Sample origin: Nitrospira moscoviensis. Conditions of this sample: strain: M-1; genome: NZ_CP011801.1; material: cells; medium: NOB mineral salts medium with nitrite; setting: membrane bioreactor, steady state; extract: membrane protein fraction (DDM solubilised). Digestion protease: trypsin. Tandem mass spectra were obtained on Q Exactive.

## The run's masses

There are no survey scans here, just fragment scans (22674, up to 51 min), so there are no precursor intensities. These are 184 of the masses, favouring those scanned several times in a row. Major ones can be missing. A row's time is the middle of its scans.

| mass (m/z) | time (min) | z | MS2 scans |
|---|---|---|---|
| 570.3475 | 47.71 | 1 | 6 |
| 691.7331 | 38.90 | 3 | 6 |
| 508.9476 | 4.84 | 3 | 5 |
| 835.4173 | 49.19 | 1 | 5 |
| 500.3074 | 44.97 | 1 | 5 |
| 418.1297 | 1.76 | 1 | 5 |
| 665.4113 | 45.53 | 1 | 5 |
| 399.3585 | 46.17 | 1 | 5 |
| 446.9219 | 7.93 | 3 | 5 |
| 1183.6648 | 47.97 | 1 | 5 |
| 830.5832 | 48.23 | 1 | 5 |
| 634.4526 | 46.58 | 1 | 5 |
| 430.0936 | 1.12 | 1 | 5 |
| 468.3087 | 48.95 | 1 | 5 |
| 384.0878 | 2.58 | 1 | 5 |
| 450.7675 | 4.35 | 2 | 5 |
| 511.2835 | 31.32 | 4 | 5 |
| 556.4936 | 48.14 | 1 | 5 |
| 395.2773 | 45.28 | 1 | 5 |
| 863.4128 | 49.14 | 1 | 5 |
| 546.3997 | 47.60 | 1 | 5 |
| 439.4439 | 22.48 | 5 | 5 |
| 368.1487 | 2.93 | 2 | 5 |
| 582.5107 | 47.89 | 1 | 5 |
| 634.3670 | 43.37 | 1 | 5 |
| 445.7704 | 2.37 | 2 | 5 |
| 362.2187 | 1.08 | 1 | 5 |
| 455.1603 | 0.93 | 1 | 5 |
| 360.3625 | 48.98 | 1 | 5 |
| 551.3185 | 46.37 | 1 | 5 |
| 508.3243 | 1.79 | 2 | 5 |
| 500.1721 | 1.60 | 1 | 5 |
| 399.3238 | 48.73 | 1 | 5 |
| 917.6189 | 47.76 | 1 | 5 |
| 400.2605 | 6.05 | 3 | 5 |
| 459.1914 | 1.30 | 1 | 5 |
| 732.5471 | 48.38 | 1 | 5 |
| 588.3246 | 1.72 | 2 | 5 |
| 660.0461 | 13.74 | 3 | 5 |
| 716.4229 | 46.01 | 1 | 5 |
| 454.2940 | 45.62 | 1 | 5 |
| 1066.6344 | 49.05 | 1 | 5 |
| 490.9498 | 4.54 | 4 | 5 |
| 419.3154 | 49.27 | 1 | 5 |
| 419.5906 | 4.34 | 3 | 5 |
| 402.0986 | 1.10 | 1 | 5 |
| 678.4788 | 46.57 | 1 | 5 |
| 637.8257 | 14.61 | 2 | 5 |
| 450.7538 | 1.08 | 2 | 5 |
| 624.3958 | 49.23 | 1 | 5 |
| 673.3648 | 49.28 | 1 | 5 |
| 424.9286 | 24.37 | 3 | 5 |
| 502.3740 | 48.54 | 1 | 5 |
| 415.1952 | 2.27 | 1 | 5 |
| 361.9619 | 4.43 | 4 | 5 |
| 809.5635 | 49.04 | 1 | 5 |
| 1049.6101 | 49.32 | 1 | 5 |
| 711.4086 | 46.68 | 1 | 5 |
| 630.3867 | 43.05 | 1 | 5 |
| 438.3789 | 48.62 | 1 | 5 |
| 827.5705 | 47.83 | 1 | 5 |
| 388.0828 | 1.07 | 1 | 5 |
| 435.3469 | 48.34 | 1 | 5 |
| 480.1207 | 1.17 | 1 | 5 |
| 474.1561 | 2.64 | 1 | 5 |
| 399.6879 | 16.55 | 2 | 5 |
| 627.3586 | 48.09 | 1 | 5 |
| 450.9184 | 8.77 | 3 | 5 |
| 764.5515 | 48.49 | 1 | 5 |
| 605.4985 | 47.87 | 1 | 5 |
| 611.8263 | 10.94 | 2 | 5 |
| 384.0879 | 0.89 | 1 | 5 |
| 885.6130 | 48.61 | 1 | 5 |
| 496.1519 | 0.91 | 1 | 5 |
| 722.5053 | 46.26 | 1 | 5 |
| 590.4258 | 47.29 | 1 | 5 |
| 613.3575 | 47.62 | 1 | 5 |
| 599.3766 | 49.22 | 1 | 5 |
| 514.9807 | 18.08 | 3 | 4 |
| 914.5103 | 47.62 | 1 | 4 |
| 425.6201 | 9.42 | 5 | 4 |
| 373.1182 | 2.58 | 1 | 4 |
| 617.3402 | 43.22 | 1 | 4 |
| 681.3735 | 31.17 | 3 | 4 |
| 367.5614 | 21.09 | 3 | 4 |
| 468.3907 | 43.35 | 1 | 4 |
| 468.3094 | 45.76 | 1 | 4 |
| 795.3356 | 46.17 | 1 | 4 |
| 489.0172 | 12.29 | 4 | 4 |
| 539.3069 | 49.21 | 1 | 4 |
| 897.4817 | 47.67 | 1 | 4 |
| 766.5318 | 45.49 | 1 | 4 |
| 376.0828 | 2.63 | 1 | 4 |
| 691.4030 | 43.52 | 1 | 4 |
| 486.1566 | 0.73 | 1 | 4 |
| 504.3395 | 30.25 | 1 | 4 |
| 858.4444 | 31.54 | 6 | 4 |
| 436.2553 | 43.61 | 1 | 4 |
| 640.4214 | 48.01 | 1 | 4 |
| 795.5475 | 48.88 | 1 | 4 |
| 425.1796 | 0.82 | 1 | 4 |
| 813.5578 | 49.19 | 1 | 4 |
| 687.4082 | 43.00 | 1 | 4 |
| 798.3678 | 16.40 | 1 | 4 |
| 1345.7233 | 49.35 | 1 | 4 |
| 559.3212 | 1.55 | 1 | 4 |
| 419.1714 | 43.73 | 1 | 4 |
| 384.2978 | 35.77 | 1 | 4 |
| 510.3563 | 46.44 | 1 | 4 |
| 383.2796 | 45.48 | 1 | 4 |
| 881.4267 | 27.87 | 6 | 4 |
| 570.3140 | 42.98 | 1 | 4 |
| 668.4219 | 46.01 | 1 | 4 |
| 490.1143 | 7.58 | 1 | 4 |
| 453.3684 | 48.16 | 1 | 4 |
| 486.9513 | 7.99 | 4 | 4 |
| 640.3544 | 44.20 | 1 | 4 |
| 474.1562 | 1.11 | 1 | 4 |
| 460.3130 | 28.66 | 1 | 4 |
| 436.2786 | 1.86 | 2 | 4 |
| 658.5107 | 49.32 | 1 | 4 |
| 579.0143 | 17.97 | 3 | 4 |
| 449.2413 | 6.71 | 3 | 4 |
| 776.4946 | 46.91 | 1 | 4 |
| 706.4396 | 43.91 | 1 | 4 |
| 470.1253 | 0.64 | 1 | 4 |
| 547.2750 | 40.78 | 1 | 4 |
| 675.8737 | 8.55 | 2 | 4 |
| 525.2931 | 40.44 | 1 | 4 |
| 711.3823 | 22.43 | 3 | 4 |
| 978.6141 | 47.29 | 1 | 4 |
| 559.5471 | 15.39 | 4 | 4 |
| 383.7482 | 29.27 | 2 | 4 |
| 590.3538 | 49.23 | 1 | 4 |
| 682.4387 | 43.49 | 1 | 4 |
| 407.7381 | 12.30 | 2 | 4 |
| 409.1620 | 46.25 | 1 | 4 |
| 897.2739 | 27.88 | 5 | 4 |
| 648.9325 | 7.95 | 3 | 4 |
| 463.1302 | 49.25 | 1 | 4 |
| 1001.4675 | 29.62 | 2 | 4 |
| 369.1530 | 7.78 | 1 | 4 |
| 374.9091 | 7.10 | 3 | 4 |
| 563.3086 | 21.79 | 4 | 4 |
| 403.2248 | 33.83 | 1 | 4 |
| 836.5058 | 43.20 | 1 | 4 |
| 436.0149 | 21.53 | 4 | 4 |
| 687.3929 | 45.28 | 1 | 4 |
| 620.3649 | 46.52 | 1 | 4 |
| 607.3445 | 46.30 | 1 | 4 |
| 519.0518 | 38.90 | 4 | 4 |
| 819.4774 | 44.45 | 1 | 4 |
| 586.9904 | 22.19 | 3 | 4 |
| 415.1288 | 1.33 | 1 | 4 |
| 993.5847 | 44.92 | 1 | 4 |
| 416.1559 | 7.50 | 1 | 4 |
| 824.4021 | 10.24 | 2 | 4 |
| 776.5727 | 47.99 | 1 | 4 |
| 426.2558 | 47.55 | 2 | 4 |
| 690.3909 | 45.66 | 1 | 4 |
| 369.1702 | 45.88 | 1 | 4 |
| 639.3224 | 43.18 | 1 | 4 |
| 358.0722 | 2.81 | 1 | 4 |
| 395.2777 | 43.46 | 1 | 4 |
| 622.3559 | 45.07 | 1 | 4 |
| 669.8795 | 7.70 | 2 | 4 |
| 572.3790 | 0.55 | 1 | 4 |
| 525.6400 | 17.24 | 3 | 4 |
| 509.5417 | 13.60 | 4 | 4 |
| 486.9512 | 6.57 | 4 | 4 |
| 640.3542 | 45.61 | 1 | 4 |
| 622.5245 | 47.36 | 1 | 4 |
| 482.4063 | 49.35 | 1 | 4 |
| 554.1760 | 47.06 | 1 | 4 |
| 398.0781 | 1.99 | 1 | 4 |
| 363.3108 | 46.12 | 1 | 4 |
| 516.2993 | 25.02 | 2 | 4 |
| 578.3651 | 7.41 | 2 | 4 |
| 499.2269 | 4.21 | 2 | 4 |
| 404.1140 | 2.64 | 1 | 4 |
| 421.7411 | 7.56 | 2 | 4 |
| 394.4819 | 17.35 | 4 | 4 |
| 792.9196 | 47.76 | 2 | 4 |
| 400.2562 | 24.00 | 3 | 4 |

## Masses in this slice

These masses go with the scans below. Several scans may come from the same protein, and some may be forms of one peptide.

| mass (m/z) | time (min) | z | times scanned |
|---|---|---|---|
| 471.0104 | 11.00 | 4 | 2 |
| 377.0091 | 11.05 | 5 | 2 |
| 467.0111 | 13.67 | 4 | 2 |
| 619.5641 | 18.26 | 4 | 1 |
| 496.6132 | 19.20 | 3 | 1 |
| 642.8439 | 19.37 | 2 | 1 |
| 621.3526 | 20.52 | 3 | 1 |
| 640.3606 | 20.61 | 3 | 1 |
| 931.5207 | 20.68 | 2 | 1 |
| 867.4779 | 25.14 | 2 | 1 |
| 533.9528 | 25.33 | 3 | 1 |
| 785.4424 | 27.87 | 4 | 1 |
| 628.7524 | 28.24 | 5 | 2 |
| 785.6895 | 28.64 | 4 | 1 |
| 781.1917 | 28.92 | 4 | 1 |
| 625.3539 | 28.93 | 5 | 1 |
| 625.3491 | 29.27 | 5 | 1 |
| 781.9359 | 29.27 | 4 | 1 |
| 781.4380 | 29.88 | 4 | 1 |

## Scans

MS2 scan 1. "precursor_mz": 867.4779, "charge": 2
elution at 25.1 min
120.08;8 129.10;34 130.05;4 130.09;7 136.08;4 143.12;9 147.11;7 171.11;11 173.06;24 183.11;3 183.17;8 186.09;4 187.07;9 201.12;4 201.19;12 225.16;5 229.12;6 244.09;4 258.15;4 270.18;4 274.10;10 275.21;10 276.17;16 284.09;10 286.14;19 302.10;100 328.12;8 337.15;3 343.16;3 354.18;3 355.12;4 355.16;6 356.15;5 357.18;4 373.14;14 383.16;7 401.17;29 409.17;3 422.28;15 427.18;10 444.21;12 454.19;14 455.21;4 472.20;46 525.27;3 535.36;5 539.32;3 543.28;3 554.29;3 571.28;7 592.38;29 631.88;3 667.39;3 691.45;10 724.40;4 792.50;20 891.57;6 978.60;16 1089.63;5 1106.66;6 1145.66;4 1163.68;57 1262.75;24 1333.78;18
Rank 1: DGEVAVGQSVTVGIFKK
Posterior probability: 99%
Source protein: Large ribosomal subunit protein uL3 (rplC, A0A0K2G9U3)
Ion assignments: 302.10 b3, 1163.68 y11, 472.20 b5, 129.10 y1-H2O, 401.17 b4, 592.38 y5, 1262.75 y12, 173.06 b2, 792.50 y7, 286.14 internal-GEV, 1333.78 y13, 276.17 internal-FK, 978.60 y9, 422.28 y3, 454.19 b5-H2O, 444.21 a5, 171.11 internal-VA, 274.10 a3, 691.45 y6, 275.21 y2, 284.09 b3-H2O, 187.07 internal-GE, 143.12 internal-VA-CO, 120.08 immonium F, 571.28 b6, 130.09 y1-NH3, 147.11 y1, 383.16 b4-H2O, 1106.66 y10, 891.57 y8, 229.12 internal-EV, 535.36 y4, 1089.63 y10-NH3, 357.18 internal-GEVA, 258.15 internal-TVG, 1145.66 y11-H2O, 201.12 internal-VT, 186.09 internal-GQ, 270.18 internal-VAV, 667.39 y13(2+), 631.88 y12(2+), 183.11 internal-VT-H2O

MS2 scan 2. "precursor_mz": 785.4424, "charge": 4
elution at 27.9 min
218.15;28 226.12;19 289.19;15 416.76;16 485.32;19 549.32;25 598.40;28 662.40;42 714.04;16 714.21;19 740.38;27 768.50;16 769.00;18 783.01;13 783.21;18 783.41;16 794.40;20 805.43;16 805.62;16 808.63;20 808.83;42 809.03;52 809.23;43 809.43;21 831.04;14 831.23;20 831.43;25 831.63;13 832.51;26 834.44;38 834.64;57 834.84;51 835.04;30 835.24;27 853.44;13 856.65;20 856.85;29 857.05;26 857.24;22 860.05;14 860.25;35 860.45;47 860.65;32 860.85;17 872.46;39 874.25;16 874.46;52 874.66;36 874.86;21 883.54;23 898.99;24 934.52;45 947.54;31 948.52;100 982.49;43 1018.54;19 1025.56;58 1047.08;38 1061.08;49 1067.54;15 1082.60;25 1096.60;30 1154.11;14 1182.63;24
Rank 1: VVESRPEENLLFVRGAVPGAAN[Deamidated]GLIM[Oxidation]VRK
Posterior probability: 75%
Alternatives: VVESRPEENLLFVRGAVPGAANGLIM[Oxidation]VRK with an M+1 precursor, probability 15%
A deamidated peptide is hard to tell from a heavier isotope of the unmodified one.
Source protein: Large ribosomal subunit protein uL3 (rplC, A0A0K2G9U3)
Ion assignments (first sequence): 948.52 b17(2+), 1025.56 b19(2+), 1061.08 b20(2+), 662.40 y5, 947.54 y8, 1096.60 b21(2+), 598.40 y5-CH4SO, 832.51 y7, 549.32 y4, 1182.63 b23(2+), 898.99 b16(2+), 883.54 y8-CH4SO, 226.12 internal-PGA, 485.32 y4-CH4SO, 416.76 y7(2+), 1154.11 b22(2+)

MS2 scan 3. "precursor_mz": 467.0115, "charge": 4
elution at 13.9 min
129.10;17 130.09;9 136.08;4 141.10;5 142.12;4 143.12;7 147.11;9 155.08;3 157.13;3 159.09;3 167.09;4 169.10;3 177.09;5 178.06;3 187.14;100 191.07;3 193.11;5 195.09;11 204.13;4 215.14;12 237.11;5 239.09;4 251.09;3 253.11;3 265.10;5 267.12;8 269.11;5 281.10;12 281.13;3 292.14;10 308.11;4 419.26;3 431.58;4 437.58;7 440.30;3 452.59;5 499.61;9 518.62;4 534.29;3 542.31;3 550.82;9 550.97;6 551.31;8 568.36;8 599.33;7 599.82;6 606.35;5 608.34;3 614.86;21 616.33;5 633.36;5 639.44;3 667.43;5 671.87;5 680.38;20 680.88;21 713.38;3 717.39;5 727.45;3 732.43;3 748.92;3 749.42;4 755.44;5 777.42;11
Rank 1: TLPGHMGAERVTAQRLK
Posterior probability: 90%
Source protein: Large ribosomal subunit protein uL3 (rplC, A0A0K2G9U3)
Ion assignments: 187.14 a2, 614.86 y11(2+), 680.88 y12(2+) 13C, 680.38 y12(2+), 129.10 y1-H2O, 215.14 b2, 777.42 y14(2+), 195.09 internal-GH, 292.14 internal-PGH, 499.61 y13(3+), 147.11 y1, 130.09 y1-NH3, 550.97 y15(3+), 269.11 internal-HM, 606.35 y11-NH3(2+), 671.87 y12-NH3(2+), 518.62 y14(3+), 749.42 y13(2+) 13C, 167.09 internal-GH-CO, 155.08 internal-PG, 748.92 y13(2+)

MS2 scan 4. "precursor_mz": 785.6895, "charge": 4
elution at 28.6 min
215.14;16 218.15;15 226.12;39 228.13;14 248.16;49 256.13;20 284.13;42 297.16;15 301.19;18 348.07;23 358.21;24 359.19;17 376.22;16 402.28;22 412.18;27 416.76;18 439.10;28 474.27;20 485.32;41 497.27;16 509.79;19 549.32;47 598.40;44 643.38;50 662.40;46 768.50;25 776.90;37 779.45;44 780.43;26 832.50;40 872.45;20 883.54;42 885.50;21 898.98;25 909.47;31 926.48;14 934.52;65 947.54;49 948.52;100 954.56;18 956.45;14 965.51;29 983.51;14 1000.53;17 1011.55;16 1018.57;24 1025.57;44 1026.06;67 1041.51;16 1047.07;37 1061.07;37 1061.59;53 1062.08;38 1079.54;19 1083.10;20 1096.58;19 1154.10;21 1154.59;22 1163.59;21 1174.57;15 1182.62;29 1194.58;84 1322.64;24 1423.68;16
Rank 1: VVESRPEENLLFVRGAVPGAAN[Deamidated]GLIM[Oxidation]VRK with an M+1 precursor
Posterior probability: 90%
Source protein: Large ribosomal subunit protein uL3 (rplC, A0A0K2G9U3)
Ion assignments: 948.52 b17(2+), 1026.06 b19(2+) 13C, 947.54 y8, 549.32 y4, 662.40 y5, 598.40 y5-CH4SO, 1025.57 b19(2+), 485.32 y4-CH4SO, 832.50 y7, 226.12 internal-PGA, 1061.07 b20(2+), 1182.62 b23(2+), 412.18 internal-PGAAN[Deamidated], 898.98 b16(2+), 768.50 y7-CH4SO, 1018.57 y9, 402.28 y3, 1154.10 b22(2+), 474.27 y8(2+), 509.79 y9(2+), 1096.58 b21(2+), 416.76 y7(2+), 297.16 internal-PGAA, 228.13 internal-GAV

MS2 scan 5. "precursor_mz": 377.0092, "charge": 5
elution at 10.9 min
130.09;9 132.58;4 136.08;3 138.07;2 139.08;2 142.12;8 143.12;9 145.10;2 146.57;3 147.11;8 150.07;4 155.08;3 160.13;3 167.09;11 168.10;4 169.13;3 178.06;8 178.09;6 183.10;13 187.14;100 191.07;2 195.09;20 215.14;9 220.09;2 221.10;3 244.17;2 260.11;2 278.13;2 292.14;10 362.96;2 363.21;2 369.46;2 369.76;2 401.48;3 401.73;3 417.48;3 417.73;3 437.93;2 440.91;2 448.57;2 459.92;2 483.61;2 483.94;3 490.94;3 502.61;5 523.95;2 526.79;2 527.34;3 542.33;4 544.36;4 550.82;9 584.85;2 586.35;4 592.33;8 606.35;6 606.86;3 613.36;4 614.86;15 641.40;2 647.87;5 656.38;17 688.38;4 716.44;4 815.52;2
Compared with scan 3, this peptide measures about 15.99 Da heavier. The peaks in common include scan 3's b2, y1 and y11(2+). Shifted by that mass, divided by the ion's charge: that scan's y12(2+) to 688.38, y14(3+) to 523.95.
Rank 1: TLPGHM[Oxidation]GAERVTAQRLK
Posterior probability: 99%
Source protein: Large ribosomal subunit protein uL3 (rplC, A0A0K2G9U3)
Ion assignments: 187.14 a2, 195.09 internal-GH, 656.38 y12-CH4SO(2+), 614.86 y11(2+), 167.09 internal-GH-CO, 292.14 internal-PGH, 130.09 y1-NH3, 215.14 b2, 147.11 y1, 606.35 y11-NH3(2+), 688.38 y12(2+), 542.33 y9-NH3(2+), 586.35 y10(2+), 544.36 y4, 716.44 y6, 155.08 internal-PG, 527.34 y4-NH3, 523.95 y14(3+), 815.52 y7

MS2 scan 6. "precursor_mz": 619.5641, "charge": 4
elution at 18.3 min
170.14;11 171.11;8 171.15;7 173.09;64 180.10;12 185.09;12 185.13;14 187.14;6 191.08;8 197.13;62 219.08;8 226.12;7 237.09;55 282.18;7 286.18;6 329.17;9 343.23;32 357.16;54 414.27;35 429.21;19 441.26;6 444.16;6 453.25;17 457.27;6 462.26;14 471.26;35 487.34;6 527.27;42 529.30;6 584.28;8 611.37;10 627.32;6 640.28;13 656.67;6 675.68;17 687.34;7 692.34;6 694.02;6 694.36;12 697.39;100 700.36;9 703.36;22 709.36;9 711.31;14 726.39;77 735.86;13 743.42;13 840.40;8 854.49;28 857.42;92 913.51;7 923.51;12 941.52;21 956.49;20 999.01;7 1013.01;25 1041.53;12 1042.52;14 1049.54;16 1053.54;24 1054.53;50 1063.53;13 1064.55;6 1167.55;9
Rank 1: none found

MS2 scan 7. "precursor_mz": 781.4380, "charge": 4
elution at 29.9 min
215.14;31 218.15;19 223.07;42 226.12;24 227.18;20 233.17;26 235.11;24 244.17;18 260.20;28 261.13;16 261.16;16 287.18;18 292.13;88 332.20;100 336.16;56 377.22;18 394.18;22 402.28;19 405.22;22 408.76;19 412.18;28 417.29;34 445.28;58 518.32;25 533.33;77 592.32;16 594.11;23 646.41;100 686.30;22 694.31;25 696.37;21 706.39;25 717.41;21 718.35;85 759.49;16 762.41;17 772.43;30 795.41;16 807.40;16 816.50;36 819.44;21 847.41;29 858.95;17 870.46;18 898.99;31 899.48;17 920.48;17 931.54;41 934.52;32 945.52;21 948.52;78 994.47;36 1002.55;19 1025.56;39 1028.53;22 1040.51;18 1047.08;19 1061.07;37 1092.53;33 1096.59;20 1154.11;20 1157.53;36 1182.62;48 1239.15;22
Rank 1: VVESRPEENLLFVRGAVPGAAN[Deamidated]GLIMVRK
Posterior probability: 90%
Source protein: Large ribosomal subunit protein uL3 (rplC, A0A0K2G9U3)
Ion assignments: 646.41 y5, 948.52 b17(2+), 533.33 y4, 1182.62 b23(2+), 931.54 y8, 1025.56 b19(2+), 1061.07 b20(2+), 816.50 y7, 898.99 b16(2+), 412.18 internal-PGAAN[Deamidated], 226.12 internal-PGA, 1239.15 b24(2+), 1154.11 b22(2+), 1096.59 b21(2+), 402.28 y3, 408.76 y7(2+), 1040.51 b9, 759.49 y6

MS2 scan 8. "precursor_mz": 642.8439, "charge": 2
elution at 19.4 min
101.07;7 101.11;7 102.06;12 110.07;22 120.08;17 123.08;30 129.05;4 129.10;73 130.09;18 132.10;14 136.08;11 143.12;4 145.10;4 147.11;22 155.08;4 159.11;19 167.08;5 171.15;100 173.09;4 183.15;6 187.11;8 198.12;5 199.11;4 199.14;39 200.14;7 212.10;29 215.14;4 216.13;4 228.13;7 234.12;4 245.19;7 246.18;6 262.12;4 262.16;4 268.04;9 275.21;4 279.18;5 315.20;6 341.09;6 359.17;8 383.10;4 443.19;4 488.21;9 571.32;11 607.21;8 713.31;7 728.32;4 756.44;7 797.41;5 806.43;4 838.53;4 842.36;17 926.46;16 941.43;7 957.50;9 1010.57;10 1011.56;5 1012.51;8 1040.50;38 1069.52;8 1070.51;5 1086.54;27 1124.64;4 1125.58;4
Rank 1: VVESRPEENLL
Posterior probability: 99%
Source protein: Large ribosomal subunit protein uL3 (rplC, A0A0K2G9U3)
Ion assignments: 171.15 a2, 199.14 b2, 1040.50 b9, 1086.54 y9, 926.46 b8, 132.10 y1, 102.06 immonium E, 571.32 b5, 957.50 y8, 1012.51 a9, 1069.52 y9-NH3, 245.19 y2

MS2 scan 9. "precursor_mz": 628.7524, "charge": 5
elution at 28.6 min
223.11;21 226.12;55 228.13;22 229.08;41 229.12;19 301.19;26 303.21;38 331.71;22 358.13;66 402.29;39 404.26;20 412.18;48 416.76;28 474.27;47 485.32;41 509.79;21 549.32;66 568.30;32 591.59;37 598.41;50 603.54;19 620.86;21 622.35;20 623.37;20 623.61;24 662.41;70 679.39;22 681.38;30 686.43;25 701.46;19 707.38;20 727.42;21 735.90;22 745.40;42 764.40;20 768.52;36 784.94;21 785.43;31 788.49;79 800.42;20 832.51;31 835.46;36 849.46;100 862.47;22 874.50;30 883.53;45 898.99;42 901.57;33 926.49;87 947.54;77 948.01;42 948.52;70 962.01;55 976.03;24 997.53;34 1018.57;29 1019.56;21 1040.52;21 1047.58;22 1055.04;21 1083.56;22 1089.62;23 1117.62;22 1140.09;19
Rank 1: VVESRPEENLLFVRGAVPGAAN[Deamidated]GLIM[Oxidation]VRK with an M+1 precursor
Posterior probability: 90%
Source protein: Large ribosomal subunit protein uL3 (rplC, A0A0K2G9U3)
Ion assignments: 947.54 y8, 662.41 y5, 948.52 b17(2+), 549.32 y4, 226.12 internal-PGA, 598.41 y5-CH4SO, 412.18 internal-PGAAN[Deamidated], 474.27 y8(2+), 898.99 b16(2+), 485.32 y4-CH4SO, 402.29 y3, 303.21 y2, 768.52 y7-CH4SO, 568.30 b10-H2O(2+), 832.51 y7, 1018.57 y9, 416.76 y7(2+), 1089.62 y10, 228.13 internal-GAV, 331.71 y5(2+), 735.90 y15(2+), 509.79 y9(2+), 1040.52 b9, 707.38 b12(2+), 622.35 y12(2+)

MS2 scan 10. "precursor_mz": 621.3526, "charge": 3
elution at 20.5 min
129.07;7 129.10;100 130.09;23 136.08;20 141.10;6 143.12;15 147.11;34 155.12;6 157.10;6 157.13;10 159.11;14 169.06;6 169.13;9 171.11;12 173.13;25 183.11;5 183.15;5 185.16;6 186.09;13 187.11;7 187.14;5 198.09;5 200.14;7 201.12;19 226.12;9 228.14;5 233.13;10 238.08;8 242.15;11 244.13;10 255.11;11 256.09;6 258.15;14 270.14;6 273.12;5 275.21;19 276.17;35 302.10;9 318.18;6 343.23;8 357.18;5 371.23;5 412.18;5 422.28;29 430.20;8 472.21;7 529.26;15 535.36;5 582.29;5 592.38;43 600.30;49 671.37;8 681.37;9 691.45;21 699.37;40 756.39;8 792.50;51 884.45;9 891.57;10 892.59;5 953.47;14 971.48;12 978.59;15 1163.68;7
Compared with scan 1, the neutral mass is about 128.09 Da heavier. Recurring here: scan 1's y3, y4, y5, y6, y7, y8, y9 and y11. Shifted by that mass: scan 1's b3 to 430.20 (b4 here), b4 to 529.26 (b5 here), b5 to 600.30 (b6 here), b6 to 699.37 (b7 here).
Rank 1: KDGEVAVGQSVTVGIFKK
Posterior probability: 99%
Source protein: Large ribosomal subunit protein uL3 (rplC, A0A0K2G9U3)
Ion assignments: 129.10 y1-H2O, 792.50 y7, 600.30 b6, 592.38 y5, 699.37 b7, 276.17 internal-FK, 147.11 y1, 422.28 y3, 173.13 internal-VT-CO, 130.09 y1-NH3, 691.45 y6, 275.21 y2, 201.12 internal-VT, 529.26 b5, 978.59 y9, 143.12 internal-VA-CO, 953.47 b10-H2O, 159.11 internal-SV-CO, 258.15 internal-TVG, 186.09 internal-GQ, 171.11 internal-VA, 971.48 b10, 255.11 internal-GQS-H2O, 891.57 y8, 244.13 b2, 884.45 b9, 226.12 b2-H2O, 302.10 internal-DGE, 756.39 b8, 430.20 b4, 671.37 a7, 1163.68 y11, 187.11 internal-SV, 157.10 internal-VG, 318.18 internal-GIF, 535.36 y4, 273.12 internal-GQS, 371.23 internal-TVGI, 582.29 b6-H2O, 412.18 b4-H2O, 228.14 internal-AVG, 183.11 internal-VT-H2O, 357.18 internal-GEVA

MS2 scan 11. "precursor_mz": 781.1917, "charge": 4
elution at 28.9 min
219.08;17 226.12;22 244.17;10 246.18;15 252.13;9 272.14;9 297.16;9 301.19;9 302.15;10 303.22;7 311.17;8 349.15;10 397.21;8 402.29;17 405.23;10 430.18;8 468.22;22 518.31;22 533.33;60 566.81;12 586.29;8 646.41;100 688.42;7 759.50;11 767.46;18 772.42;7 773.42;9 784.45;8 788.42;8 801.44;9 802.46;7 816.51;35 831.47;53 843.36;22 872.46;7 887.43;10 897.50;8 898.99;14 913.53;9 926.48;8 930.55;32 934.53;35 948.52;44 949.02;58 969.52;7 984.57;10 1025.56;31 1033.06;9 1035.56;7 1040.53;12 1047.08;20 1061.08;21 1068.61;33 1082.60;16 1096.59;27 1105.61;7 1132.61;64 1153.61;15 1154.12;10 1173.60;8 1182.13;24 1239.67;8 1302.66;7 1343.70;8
Relative to scan 7, this peptide measures about 0.99 Da lighter. The peaks in common include that scan's b19(2+), b20(2+), b21(2+), y3, y4, y5, y6 and y7. Moved by the same mass, divided by the ion's charge: scan 7's b23(2+) to 1182.13, y8 to 930.55.
Rank 1: VVESRPEENLLFVRGAVPGAANGLIMVRK
Posterior probability: 90%
Source protein: Large ribosomal subunit protein uL3 (rplC, A0A0K2G9U3)
Ion assignments: 646.41 y5, 533.33 y4, 949.02 b17(2+) 13C, 948.52 b17(2+), 816.51 y7, 930.55 y8, 1025.56 b19(2+), 1096.59 b21(2+), 1182.13 b23(2+), 468.22 internal-PGAANG, 226.12 internal-PGA, 1061.08 b20(2+), 402.29 y3, 898.99 b16(2+), 759.50 y6, 984.57 y9-NH3, 913.53 y8-NH3, 297.16 internal-PGAA, 788.42 b23(3+), 397.21 b4-H2O, 303.22 y2

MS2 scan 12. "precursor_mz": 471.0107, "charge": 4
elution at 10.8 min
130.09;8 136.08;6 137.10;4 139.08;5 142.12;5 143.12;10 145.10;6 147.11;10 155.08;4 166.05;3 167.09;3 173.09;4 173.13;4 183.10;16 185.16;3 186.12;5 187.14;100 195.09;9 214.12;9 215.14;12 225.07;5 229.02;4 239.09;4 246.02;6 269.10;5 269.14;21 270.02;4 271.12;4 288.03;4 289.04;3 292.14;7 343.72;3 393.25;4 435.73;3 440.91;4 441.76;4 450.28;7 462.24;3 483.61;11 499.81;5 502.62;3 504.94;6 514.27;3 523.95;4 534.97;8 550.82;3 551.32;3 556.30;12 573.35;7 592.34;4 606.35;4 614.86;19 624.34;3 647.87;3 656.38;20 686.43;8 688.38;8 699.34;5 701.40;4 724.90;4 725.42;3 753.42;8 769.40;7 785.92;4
Same neutral mass as scan 5, at another charge and at about the same time. The peaks in common include that scan's b2, y1, y11(2+), y12(2+) and y14(3+).
Rank 1: TLPGHM[Oxidation]GAERVTAQRLK
Posterior probability: 90%
Source protein: Large ribosomal subunit protein uL3 (rplC, A0A0K2G9U3)
Ion assignments: 187.14 a2, 656.38 y12-CH4SO(2+), 614.86 y11(2+), 556.30 y15(3+), 215.14 b2, 147.11 y1, 130.09 y1-NH3, 688.38 y12(2+), 292.14 internal-PGH, 504.94 y13(3+), 523.95 y14(3+), 606.35 y11-NH3(2+)

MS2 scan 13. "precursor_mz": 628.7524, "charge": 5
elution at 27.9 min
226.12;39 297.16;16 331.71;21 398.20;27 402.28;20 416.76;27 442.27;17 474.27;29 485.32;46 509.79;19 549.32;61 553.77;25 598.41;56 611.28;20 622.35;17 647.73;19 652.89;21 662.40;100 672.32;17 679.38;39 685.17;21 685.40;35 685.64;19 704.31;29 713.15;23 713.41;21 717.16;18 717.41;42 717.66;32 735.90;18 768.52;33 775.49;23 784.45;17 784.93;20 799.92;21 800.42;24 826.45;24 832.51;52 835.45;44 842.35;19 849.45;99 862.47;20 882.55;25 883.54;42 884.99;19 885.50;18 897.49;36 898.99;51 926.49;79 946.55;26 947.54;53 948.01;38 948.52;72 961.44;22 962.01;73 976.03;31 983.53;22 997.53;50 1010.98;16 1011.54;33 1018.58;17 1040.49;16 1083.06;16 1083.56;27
Rank 1: VVESRPEENLLFVRGAVPGAAN[Deamidated]GLIM[Oxidation]VRK with an M+1 precursor
Posterior probability: 90%
Source protein: Large ribosomal subunit protein uL3 (rplC, A0A0K2G9U3)
Ion assignments: 662.40 y5, 948.52 b17(2+), 549.32 y4, 598.41 y5-CH4SO, 947.54 y8, 832.51 y7, 898.99 b16(2+), 485.32 y4-CH4SO, 883.54 y8-CH4SO, 226.12 internal-PGA, 768.52 y7-CH4SO, 474.27 y8(2+), 416.76 y7(2+), 826.45 b24(3+), 775.49 y6, 331.71 y5(2+), 402.28 y3, 509.79 y9(2+), 735.90 y15(2+), 1018.58 y9, 442.27 y8-CH4SO(2+), 297.16 internal-PGAA, 1040.49 b9

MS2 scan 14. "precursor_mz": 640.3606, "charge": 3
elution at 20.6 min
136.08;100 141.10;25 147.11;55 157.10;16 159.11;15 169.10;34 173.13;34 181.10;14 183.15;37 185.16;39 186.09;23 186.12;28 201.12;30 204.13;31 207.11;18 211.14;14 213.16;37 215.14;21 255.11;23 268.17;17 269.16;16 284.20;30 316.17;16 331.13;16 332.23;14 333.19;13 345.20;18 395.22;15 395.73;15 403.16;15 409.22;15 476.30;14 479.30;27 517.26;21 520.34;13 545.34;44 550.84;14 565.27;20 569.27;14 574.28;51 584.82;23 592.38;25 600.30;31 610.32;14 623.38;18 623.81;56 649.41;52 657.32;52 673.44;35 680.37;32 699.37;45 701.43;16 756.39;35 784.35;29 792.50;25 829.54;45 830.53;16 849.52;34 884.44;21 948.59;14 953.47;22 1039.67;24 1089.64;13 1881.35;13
Compared with scan 10, this peptide measures about 57.02 Da heavier. Shared peaks include scan 10's b6, b7, b8, b9 and y1. Moved by the same mass: that scan's y2 to 332.23, y3 to 479.30, y4 to 592.38, y5 to 649.41, y7 to 849.52.
Rank 1: KDGEVAVGQSVTVGIFK[Carbamidomethyl]K
Posterior probability: 65%
Alternatives: KDGEVAVGQSVTVGIFKK[Carbamidomethyl], probability 10%; anything else, probability 25%
Same sequence; the site is what is uncertain.
Source protein: Large ribosomal subunit protein uL3 (rplC, A0A0K2G9U3), if the peptide is right
Ion assignments (first sequence): 147.11 y1, 649.41 y5, 699.37 b7, 756.39 b8, 849.52 y7, 600.30 b6, 479.30 y3, 592.38 y4, 953.47 b10-H2O, 884.44 b9, 332.23 y2, 948.59 y8

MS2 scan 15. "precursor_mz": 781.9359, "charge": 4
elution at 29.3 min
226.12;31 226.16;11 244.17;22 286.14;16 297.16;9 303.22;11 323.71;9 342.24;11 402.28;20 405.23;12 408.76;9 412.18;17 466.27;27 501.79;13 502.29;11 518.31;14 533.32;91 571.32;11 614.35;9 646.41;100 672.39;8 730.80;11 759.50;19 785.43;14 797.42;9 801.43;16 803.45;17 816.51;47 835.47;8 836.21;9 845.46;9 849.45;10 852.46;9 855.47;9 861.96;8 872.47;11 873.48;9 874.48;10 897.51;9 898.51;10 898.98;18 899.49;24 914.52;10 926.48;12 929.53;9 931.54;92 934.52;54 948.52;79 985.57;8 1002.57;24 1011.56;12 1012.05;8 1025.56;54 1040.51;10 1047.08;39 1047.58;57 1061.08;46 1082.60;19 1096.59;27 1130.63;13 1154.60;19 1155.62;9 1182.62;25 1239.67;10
Rank 1: VVESRPEENLLFVRGAVPGAAN[Deamidated]GLIMVRK with an M+2 precursor
Posterior probability: 90%
Source protein: Large ribosomal subunit protein uL3 (rplC, A0A0K2G9U3)
Ion assignments: 646.41 y5, 931.54 y8, 533.32 y4, 948.52 b17(2+), 1025.56 b19(2+), 816.51 y7, 1061.08 b20(2+), 226.12 internal-PGA, 1096.59 b21(2+), 466.27 y8(2+), 1182.62 b23(2+), 899.49 b16(2+) 13C, 1002.57 y9, 402.28 y3, 759.50 y6, 898.98 b16(2+), 412.18 internal-PGAAN[Deamidated], 286.14 internal-N[Deamidated]GL, 501.79 y9(2+), 1130.63 y11, 571.32 b5, 303.22 y2, 1040.51 b9, 914.52 y8-NH3, 323.71 y5(2+), 297.16 internal-PGAA, 408.76 y7(2+), 797.42 b7, 614.35 y12(2+), 985.57 y19(2+)

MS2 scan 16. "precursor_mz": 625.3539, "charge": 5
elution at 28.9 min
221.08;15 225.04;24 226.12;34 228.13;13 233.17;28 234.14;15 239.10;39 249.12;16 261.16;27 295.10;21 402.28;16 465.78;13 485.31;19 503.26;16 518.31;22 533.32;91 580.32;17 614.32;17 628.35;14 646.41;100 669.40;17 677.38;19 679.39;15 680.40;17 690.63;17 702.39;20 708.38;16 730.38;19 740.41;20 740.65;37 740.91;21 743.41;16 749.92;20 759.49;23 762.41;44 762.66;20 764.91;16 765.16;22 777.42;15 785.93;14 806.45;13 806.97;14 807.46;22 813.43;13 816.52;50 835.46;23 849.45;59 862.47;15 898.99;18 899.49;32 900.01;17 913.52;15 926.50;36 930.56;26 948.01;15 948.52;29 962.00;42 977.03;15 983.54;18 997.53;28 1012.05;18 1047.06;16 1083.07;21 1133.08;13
Rank 1: VVESRPEENLLFVRGAVPGAANGLIMVRK with an M+1 precursor
Posterior probability: 85%
Alternatives: anything else, probability 15%
Source protein: Large ribosomal subunit protein uL3 (rplC, A0A0K2G9U3)
Ion assignments: 646.41 y5, 533.32 y4, 816.52 y7, 226.12 internal-PGA, 899.49 b16(2+) 13C, 948.52 b17(2+), 930.56 y8, 759.49 y6, 898.99 b16(2+), 402.28 y3, 913.52 y8-NH3, 228.13 internal-GAV, 465.78 y8(2+)

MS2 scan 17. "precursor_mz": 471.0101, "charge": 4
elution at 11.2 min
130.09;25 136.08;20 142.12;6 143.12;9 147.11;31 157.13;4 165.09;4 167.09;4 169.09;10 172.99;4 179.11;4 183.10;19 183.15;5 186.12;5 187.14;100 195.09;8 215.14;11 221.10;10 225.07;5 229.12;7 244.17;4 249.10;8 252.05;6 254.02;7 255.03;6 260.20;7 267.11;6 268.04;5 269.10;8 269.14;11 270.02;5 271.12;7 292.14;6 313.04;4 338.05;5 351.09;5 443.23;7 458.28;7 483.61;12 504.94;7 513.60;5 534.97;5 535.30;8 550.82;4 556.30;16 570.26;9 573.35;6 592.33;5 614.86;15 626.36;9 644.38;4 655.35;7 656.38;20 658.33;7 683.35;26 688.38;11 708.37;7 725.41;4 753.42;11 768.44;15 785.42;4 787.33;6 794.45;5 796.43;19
The same neutral mass as scan 5, at another charge and at about the same time. Shared peaks include that scan's b2, y1, y11(2+) and y12(2+).
Rank 1: TLPGHM[Oxidation]GAERVTAQRLK
Posterior probability: 90%
Source protein: Large ribosomal subunit protein uL3 (rplC, A0A0K2G9U3)
Ion assignments: 187.14 a2, 147.11 y1, 130.09 y1-NH3, 656.38 y12-CH4SO(2+), 556.30 y15(3+), 614.86 y11(2+), 215.14 b2, 753.42 y14-CH4SO(2+), 688.38 y12(2+), 504.94 y13(3+), 260.20 y2, 292.14 internal-PGH, 785.42 y14(2+)

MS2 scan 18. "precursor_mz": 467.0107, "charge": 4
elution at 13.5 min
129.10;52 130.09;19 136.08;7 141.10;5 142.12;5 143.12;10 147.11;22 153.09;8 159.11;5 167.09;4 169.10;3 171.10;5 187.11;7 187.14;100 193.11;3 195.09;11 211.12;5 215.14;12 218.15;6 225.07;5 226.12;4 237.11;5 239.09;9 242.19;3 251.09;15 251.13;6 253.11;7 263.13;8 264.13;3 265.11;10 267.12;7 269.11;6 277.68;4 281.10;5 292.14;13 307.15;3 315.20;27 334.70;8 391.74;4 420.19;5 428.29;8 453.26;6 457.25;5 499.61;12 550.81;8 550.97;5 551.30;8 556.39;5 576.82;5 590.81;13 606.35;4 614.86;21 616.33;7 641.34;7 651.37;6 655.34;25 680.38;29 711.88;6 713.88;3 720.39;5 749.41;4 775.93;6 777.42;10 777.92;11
Same precursor as scan 3 and at about the same time. Recurring here: that scan's b2, y1, y11(2+), y12(2+), y13(3+), y14(2+) and y15(3+).
Rank 1: TLPGHMGAERVTAQRLK
Posterior probability: 90%
Source protein: Large ribosomal subunit protein uL3 (rplC, A0A0K2G9U3)
Ion assignments: 187.14 a2, 129.10 y1-H2O, 680.38 y12(2+), 147.11 y1, 614.86 y11(2+), 130.09 y1-NH3, 292.14 internal-PGH, 499.61 y13(3+), 215.14 b2, 777.92 y14(2+) 13C, 777.42 y14(2+), 551.30 y15(3+) 13C, 550.97 y15(3+), 457.25 internal-TAQR, 606.35 y11-NH3(2+), 242.19 y2-H2O

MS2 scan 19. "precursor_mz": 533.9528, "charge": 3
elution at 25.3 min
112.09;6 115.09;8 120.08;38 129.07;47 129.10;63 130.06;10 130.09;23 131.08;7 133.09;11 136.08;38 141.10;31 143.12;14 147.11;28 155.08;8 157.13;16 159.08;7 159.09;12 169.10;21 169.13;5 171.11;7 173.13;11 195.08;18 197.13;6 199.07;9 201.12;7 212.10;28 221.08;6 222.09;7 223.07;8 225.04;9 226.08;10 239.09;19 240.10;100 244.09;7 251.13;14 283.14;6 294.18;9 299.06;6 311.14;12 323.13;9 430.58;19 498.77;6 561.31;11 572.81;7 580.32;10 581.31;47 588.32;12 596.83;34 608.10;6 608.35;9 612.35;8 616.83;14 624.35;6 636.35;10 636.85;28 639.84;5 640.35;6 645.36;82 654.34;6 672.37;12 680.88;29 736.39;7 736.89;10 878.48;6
Rank 1: [Gln->pyro-Glu]-QQAPASRWLREFK
Posterior probability: 99%
Source protein: Large ribosomal subunit protein uL3 (rplC, A0A0K2G9U3)
Ion assignments: 240.10 b2, 645.36 y10(2+), 129.10 y1-H2O, 120.08 immonium F, 596.83 y9(2+), 141.10 internal-AP-CO, 680.88 y11(2+), 147.11 y1, 212.10 a2, 636.85 y10-NH3(2+), 130.09 y1-NH3, 169.10 internal-AP, 430.58 y10(3+), 311.14 b3, 159.09 immonium W, 588.32 y9-NH3(2+), 672.37 y11-NH3(2+), 561.31 y8(2+), 736.89 y12-NH3(2+) 13C, 636.35 y10-H2O(2+), 294.18 y2, 223.07 b2-NH3, 736.39 y12-NH3(2+), 131.08 internal-AS-CO, 159.08 internal-AS, 222.09 b2-H2O, 283.14 a3, 878.48 y6, 112.09 immonium R-NH3

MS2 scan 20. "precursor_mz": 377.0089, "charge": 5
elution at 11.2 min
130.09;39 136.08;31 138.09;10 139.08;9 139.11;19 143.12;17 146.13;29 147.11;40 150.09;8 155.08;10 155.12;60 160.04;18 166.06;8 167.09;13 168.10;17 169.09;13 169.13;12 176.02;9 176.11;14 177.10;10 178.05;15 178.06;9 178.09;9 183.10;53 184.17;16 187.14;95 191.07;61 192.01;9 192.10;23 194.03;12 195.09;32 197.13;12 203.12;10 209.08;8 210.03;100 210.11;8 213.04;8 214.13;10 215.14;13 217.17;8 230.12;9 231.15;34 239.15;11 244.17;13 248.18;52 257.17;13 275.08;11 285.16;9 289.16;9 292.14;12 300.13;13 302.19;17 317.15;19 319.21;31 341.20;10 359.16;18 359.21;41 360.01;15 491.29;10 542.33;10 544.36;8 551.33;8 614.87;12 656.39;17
Same precursor as scan 5 and at about the same time. The peaks in common include scan 5's b2, y1, y4 and y11(2+).
Rank 1: TLPGHM[Oxidation]GAERVTAQRLK
Posterior probability: 90%
Source protein: Large ribosomal subunit protein uL3 (rplC, A0A0K2G9U3)
Ion assignments: 187.14 a2, 147.11 y1, 130.09 y1-NH3, 215.14 b2, 614.87 y11(2+), 197.13 b2-H2O, 544.36 y4

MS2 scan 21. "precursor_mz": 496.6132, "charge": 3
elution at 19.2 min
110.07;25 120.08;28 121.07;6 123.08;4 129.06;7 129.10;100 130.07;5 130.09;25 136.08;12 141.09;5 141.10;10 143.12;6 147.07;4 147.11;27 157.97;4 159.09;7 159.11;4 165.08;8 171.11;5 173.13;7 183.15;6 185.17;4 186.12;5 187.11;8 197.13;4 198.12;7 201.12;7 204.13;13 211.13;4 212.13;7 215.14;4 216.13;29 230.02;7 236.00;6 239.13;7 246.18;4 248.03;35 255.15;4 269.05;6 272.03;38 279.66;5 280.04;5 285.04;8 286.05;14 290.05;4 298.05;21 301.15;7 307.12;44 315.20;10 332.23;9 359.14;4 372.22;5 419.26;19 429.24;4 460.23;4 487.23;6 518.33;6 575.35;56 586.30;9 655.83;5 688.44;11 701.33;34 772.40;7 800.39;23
Rank 1: KGDWVDVIGVSKGK
Posterior probability: 99%
Source protein: Large ribosomal subunit protein uL3 (rplC, A0A0K2G9U3)
Ion assignments: 129.10 y1-H2O, 575.35 y6, 701.33 b6, 147.11 y1, 130.09 y1-NH3, 800.39 b7, 419.26 y4, 204.13 y2, 688.44 y7, 315.20 y3-NH3, 586.30 b5, 332.23 y3, 187.11 y2-NH3, 159.09 immonium W, 301.15 b3, 772.40 a7, 487.23 b4, 518.33 y5, 372.22 internal-GVSK, 186.12 b2, 359.14 internal-GDW

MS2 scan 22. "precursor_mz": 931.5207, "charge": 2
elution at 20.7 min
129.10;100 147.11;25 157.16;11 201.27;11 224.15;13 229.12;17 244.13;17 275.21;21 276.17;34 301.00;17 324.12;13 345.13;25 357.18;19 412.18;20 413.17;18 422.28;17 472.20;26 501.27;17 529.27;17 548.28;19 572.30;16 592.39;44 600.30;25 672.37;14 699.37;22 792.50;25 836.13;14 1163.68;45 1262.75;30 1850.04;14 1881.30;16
The same neutral mass as scan 10, at another charge and at about the same time. The peaks in common include that scan's b6, b7, y1, y2, y3, y5, y7 and y11.
Rank 1: KDGEVAVGQSVTVGIFKK
Posterior probability: 90%
Source protein: Large ribosomal subunit protein uL3 (rplC, A0A0K2G9U3)
Ion assignments: 129.10 y1-H2O, 1163.68 y11, 592.39 y5, 276.17 internal-FK, 1262.75 y12, 792.50 y7, 600.30 b6, 147.11 y1, 699.37 b7, 275.21 y2, 412.18 b4-H2O, 357.18 internal-GEVA, 413.17 b4-NH3, 244.13 b2, 422.28 y3, 229.12 internal-EV, 501.27 a5, 529.27 b5

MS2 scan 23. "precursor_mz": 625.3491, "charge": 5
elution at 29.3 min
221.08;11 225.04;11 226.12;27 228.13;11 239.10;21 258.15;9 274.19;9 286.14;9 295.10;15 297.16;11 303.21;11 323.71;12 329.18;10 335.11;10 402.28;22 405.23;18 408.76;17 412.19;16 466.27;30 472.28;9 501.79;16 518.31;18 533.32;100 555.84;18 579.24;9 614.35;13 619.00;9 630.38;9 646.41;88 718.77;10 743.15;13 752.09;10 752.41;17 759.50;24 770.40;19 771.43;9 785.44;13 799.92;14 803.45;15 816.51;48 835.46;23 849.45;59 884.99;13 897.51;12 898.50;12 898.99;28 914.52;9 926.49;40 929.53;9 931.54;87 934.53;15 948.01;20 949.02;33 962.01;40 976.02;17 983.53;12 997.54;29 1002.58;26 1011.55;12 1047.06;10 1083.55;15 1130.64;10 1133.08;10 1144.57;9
The same neutral mass as scan 7, in a different charge state. Recurring here: scan 7's b16(2+), y3, y4, y5, y6, y7, y7(2+) and y8.
Rank 1: VVESRPEENLLFVRGAVPGAAN[Deamidated]GLIMVRK
Posterior probability: 90%
Source protein: Large ribosomal subunit protein uL3 (rplC, A0A0K2G9U3)
Ion assignments: 533.32 y4, 646.41 y5, 931.54 y8, 816.51 y7, 466.27 y8(2+), 898.99 b16(2+), 226.12 internal-PGA, 1002.58 y9, 759.50 y6, 402.28 y3, 408.76 y7(2+), 412.19 internal-PGAAN[Deamidated], 501.79 y9(2+), 614.35 y12(2+), 323.71 y5(2+), 228.13 internal-NL, 297.16 internal-PGAA, 303.21 y2, 1130.64 y11, 914.52 y8-NH3, 286.14 internal-N[Deamidated]GL

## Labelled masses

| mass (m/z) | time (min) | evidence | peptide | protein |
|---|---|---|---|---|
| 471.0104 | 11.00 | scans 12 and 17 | TLPGHM[Oxidation]GAERVTAQRLK | rplC |
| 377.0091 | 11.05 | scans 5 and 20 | TLPGHM[Oxidation]GAERVTAQRLK | rplC |
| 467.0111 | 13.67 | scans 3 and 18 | TLPGHMGAERVTAQRLK | rplC |
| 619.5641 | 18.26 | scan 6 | not assigned | - |
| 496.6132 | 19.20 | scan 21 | KGDWVDVIGVSKGK | rplC |
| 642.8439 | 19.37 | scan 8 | VVESRPEENLL | rplC |
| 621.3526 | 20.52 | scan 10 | KDGEVAVGQSVTVGIFKK | rplC |
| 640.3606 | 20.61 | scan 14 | KDGEVAVGQSVTVGIFK[Carbamidomethyl]K (uncertain) | rplC, if the peptide is right |
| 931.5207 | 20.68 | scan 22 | KDGEVAVGQSVTVGIFKK | rplC |
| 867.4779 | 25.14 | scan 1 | DGEVAVGQSVTVGIFKK | rplC |
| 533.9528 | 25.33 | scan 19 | [Gln->pyro-Glu]-QQAPASRWLREFK | rplC |
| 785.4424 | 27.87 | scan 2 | VVESRPEENLLFVRGAVPGAAN[Deamidated]GLIM[Oxidation]VRK (uncertain) | rplC |
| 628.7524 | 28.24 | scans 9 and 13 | VVESRPEENLLFVRGAVPGAAN[Deamidated]GLIM[Oxidation]VRK with an M+1 precursor | rplC |
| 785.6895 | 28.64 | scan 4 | VVESRPEENLLFVRGAVPGAAN[Deamidated]GLIM[Oxidation]VRK with an M+1 precursor | rplC |
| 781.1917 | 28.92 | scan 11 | VVESRPEENLLFVRGAVPGAANGLIMVRK | rplC |
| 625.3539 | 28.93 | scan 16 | VVESRPEENLLFVRGAVPGAANGLIMVRK with an M+1 precursor | rplC |
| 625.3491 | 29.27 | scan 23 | VVESRPEENLLFVRGAVPGAAN[Deamidated]GLIMVRK | rplC |
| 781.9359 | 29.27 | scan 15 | VVESRPEENLLFVRGAVPGAAN[Deamidated]GLIMVRK with an M+2 precursor | rplC |
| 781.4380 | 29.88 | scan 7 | VVESRPEENLLFVRGAVPGAAN[Deamidated]GLIMVRK | rplC |

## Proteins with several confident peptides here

- Scans 1, 2, 3, 4, 5, 7, 8, 9, 10, 11, 12, 13, 15, 16, 17, 18, 19, 20, 21, 22 and 23: 7 peptides of Large ribosomal subunit protein uL3 (rplC, A0A0K2G9U3). These scans cover residues 71-114 and 157-202 of its 206 residues. Scan 14 may belong here too.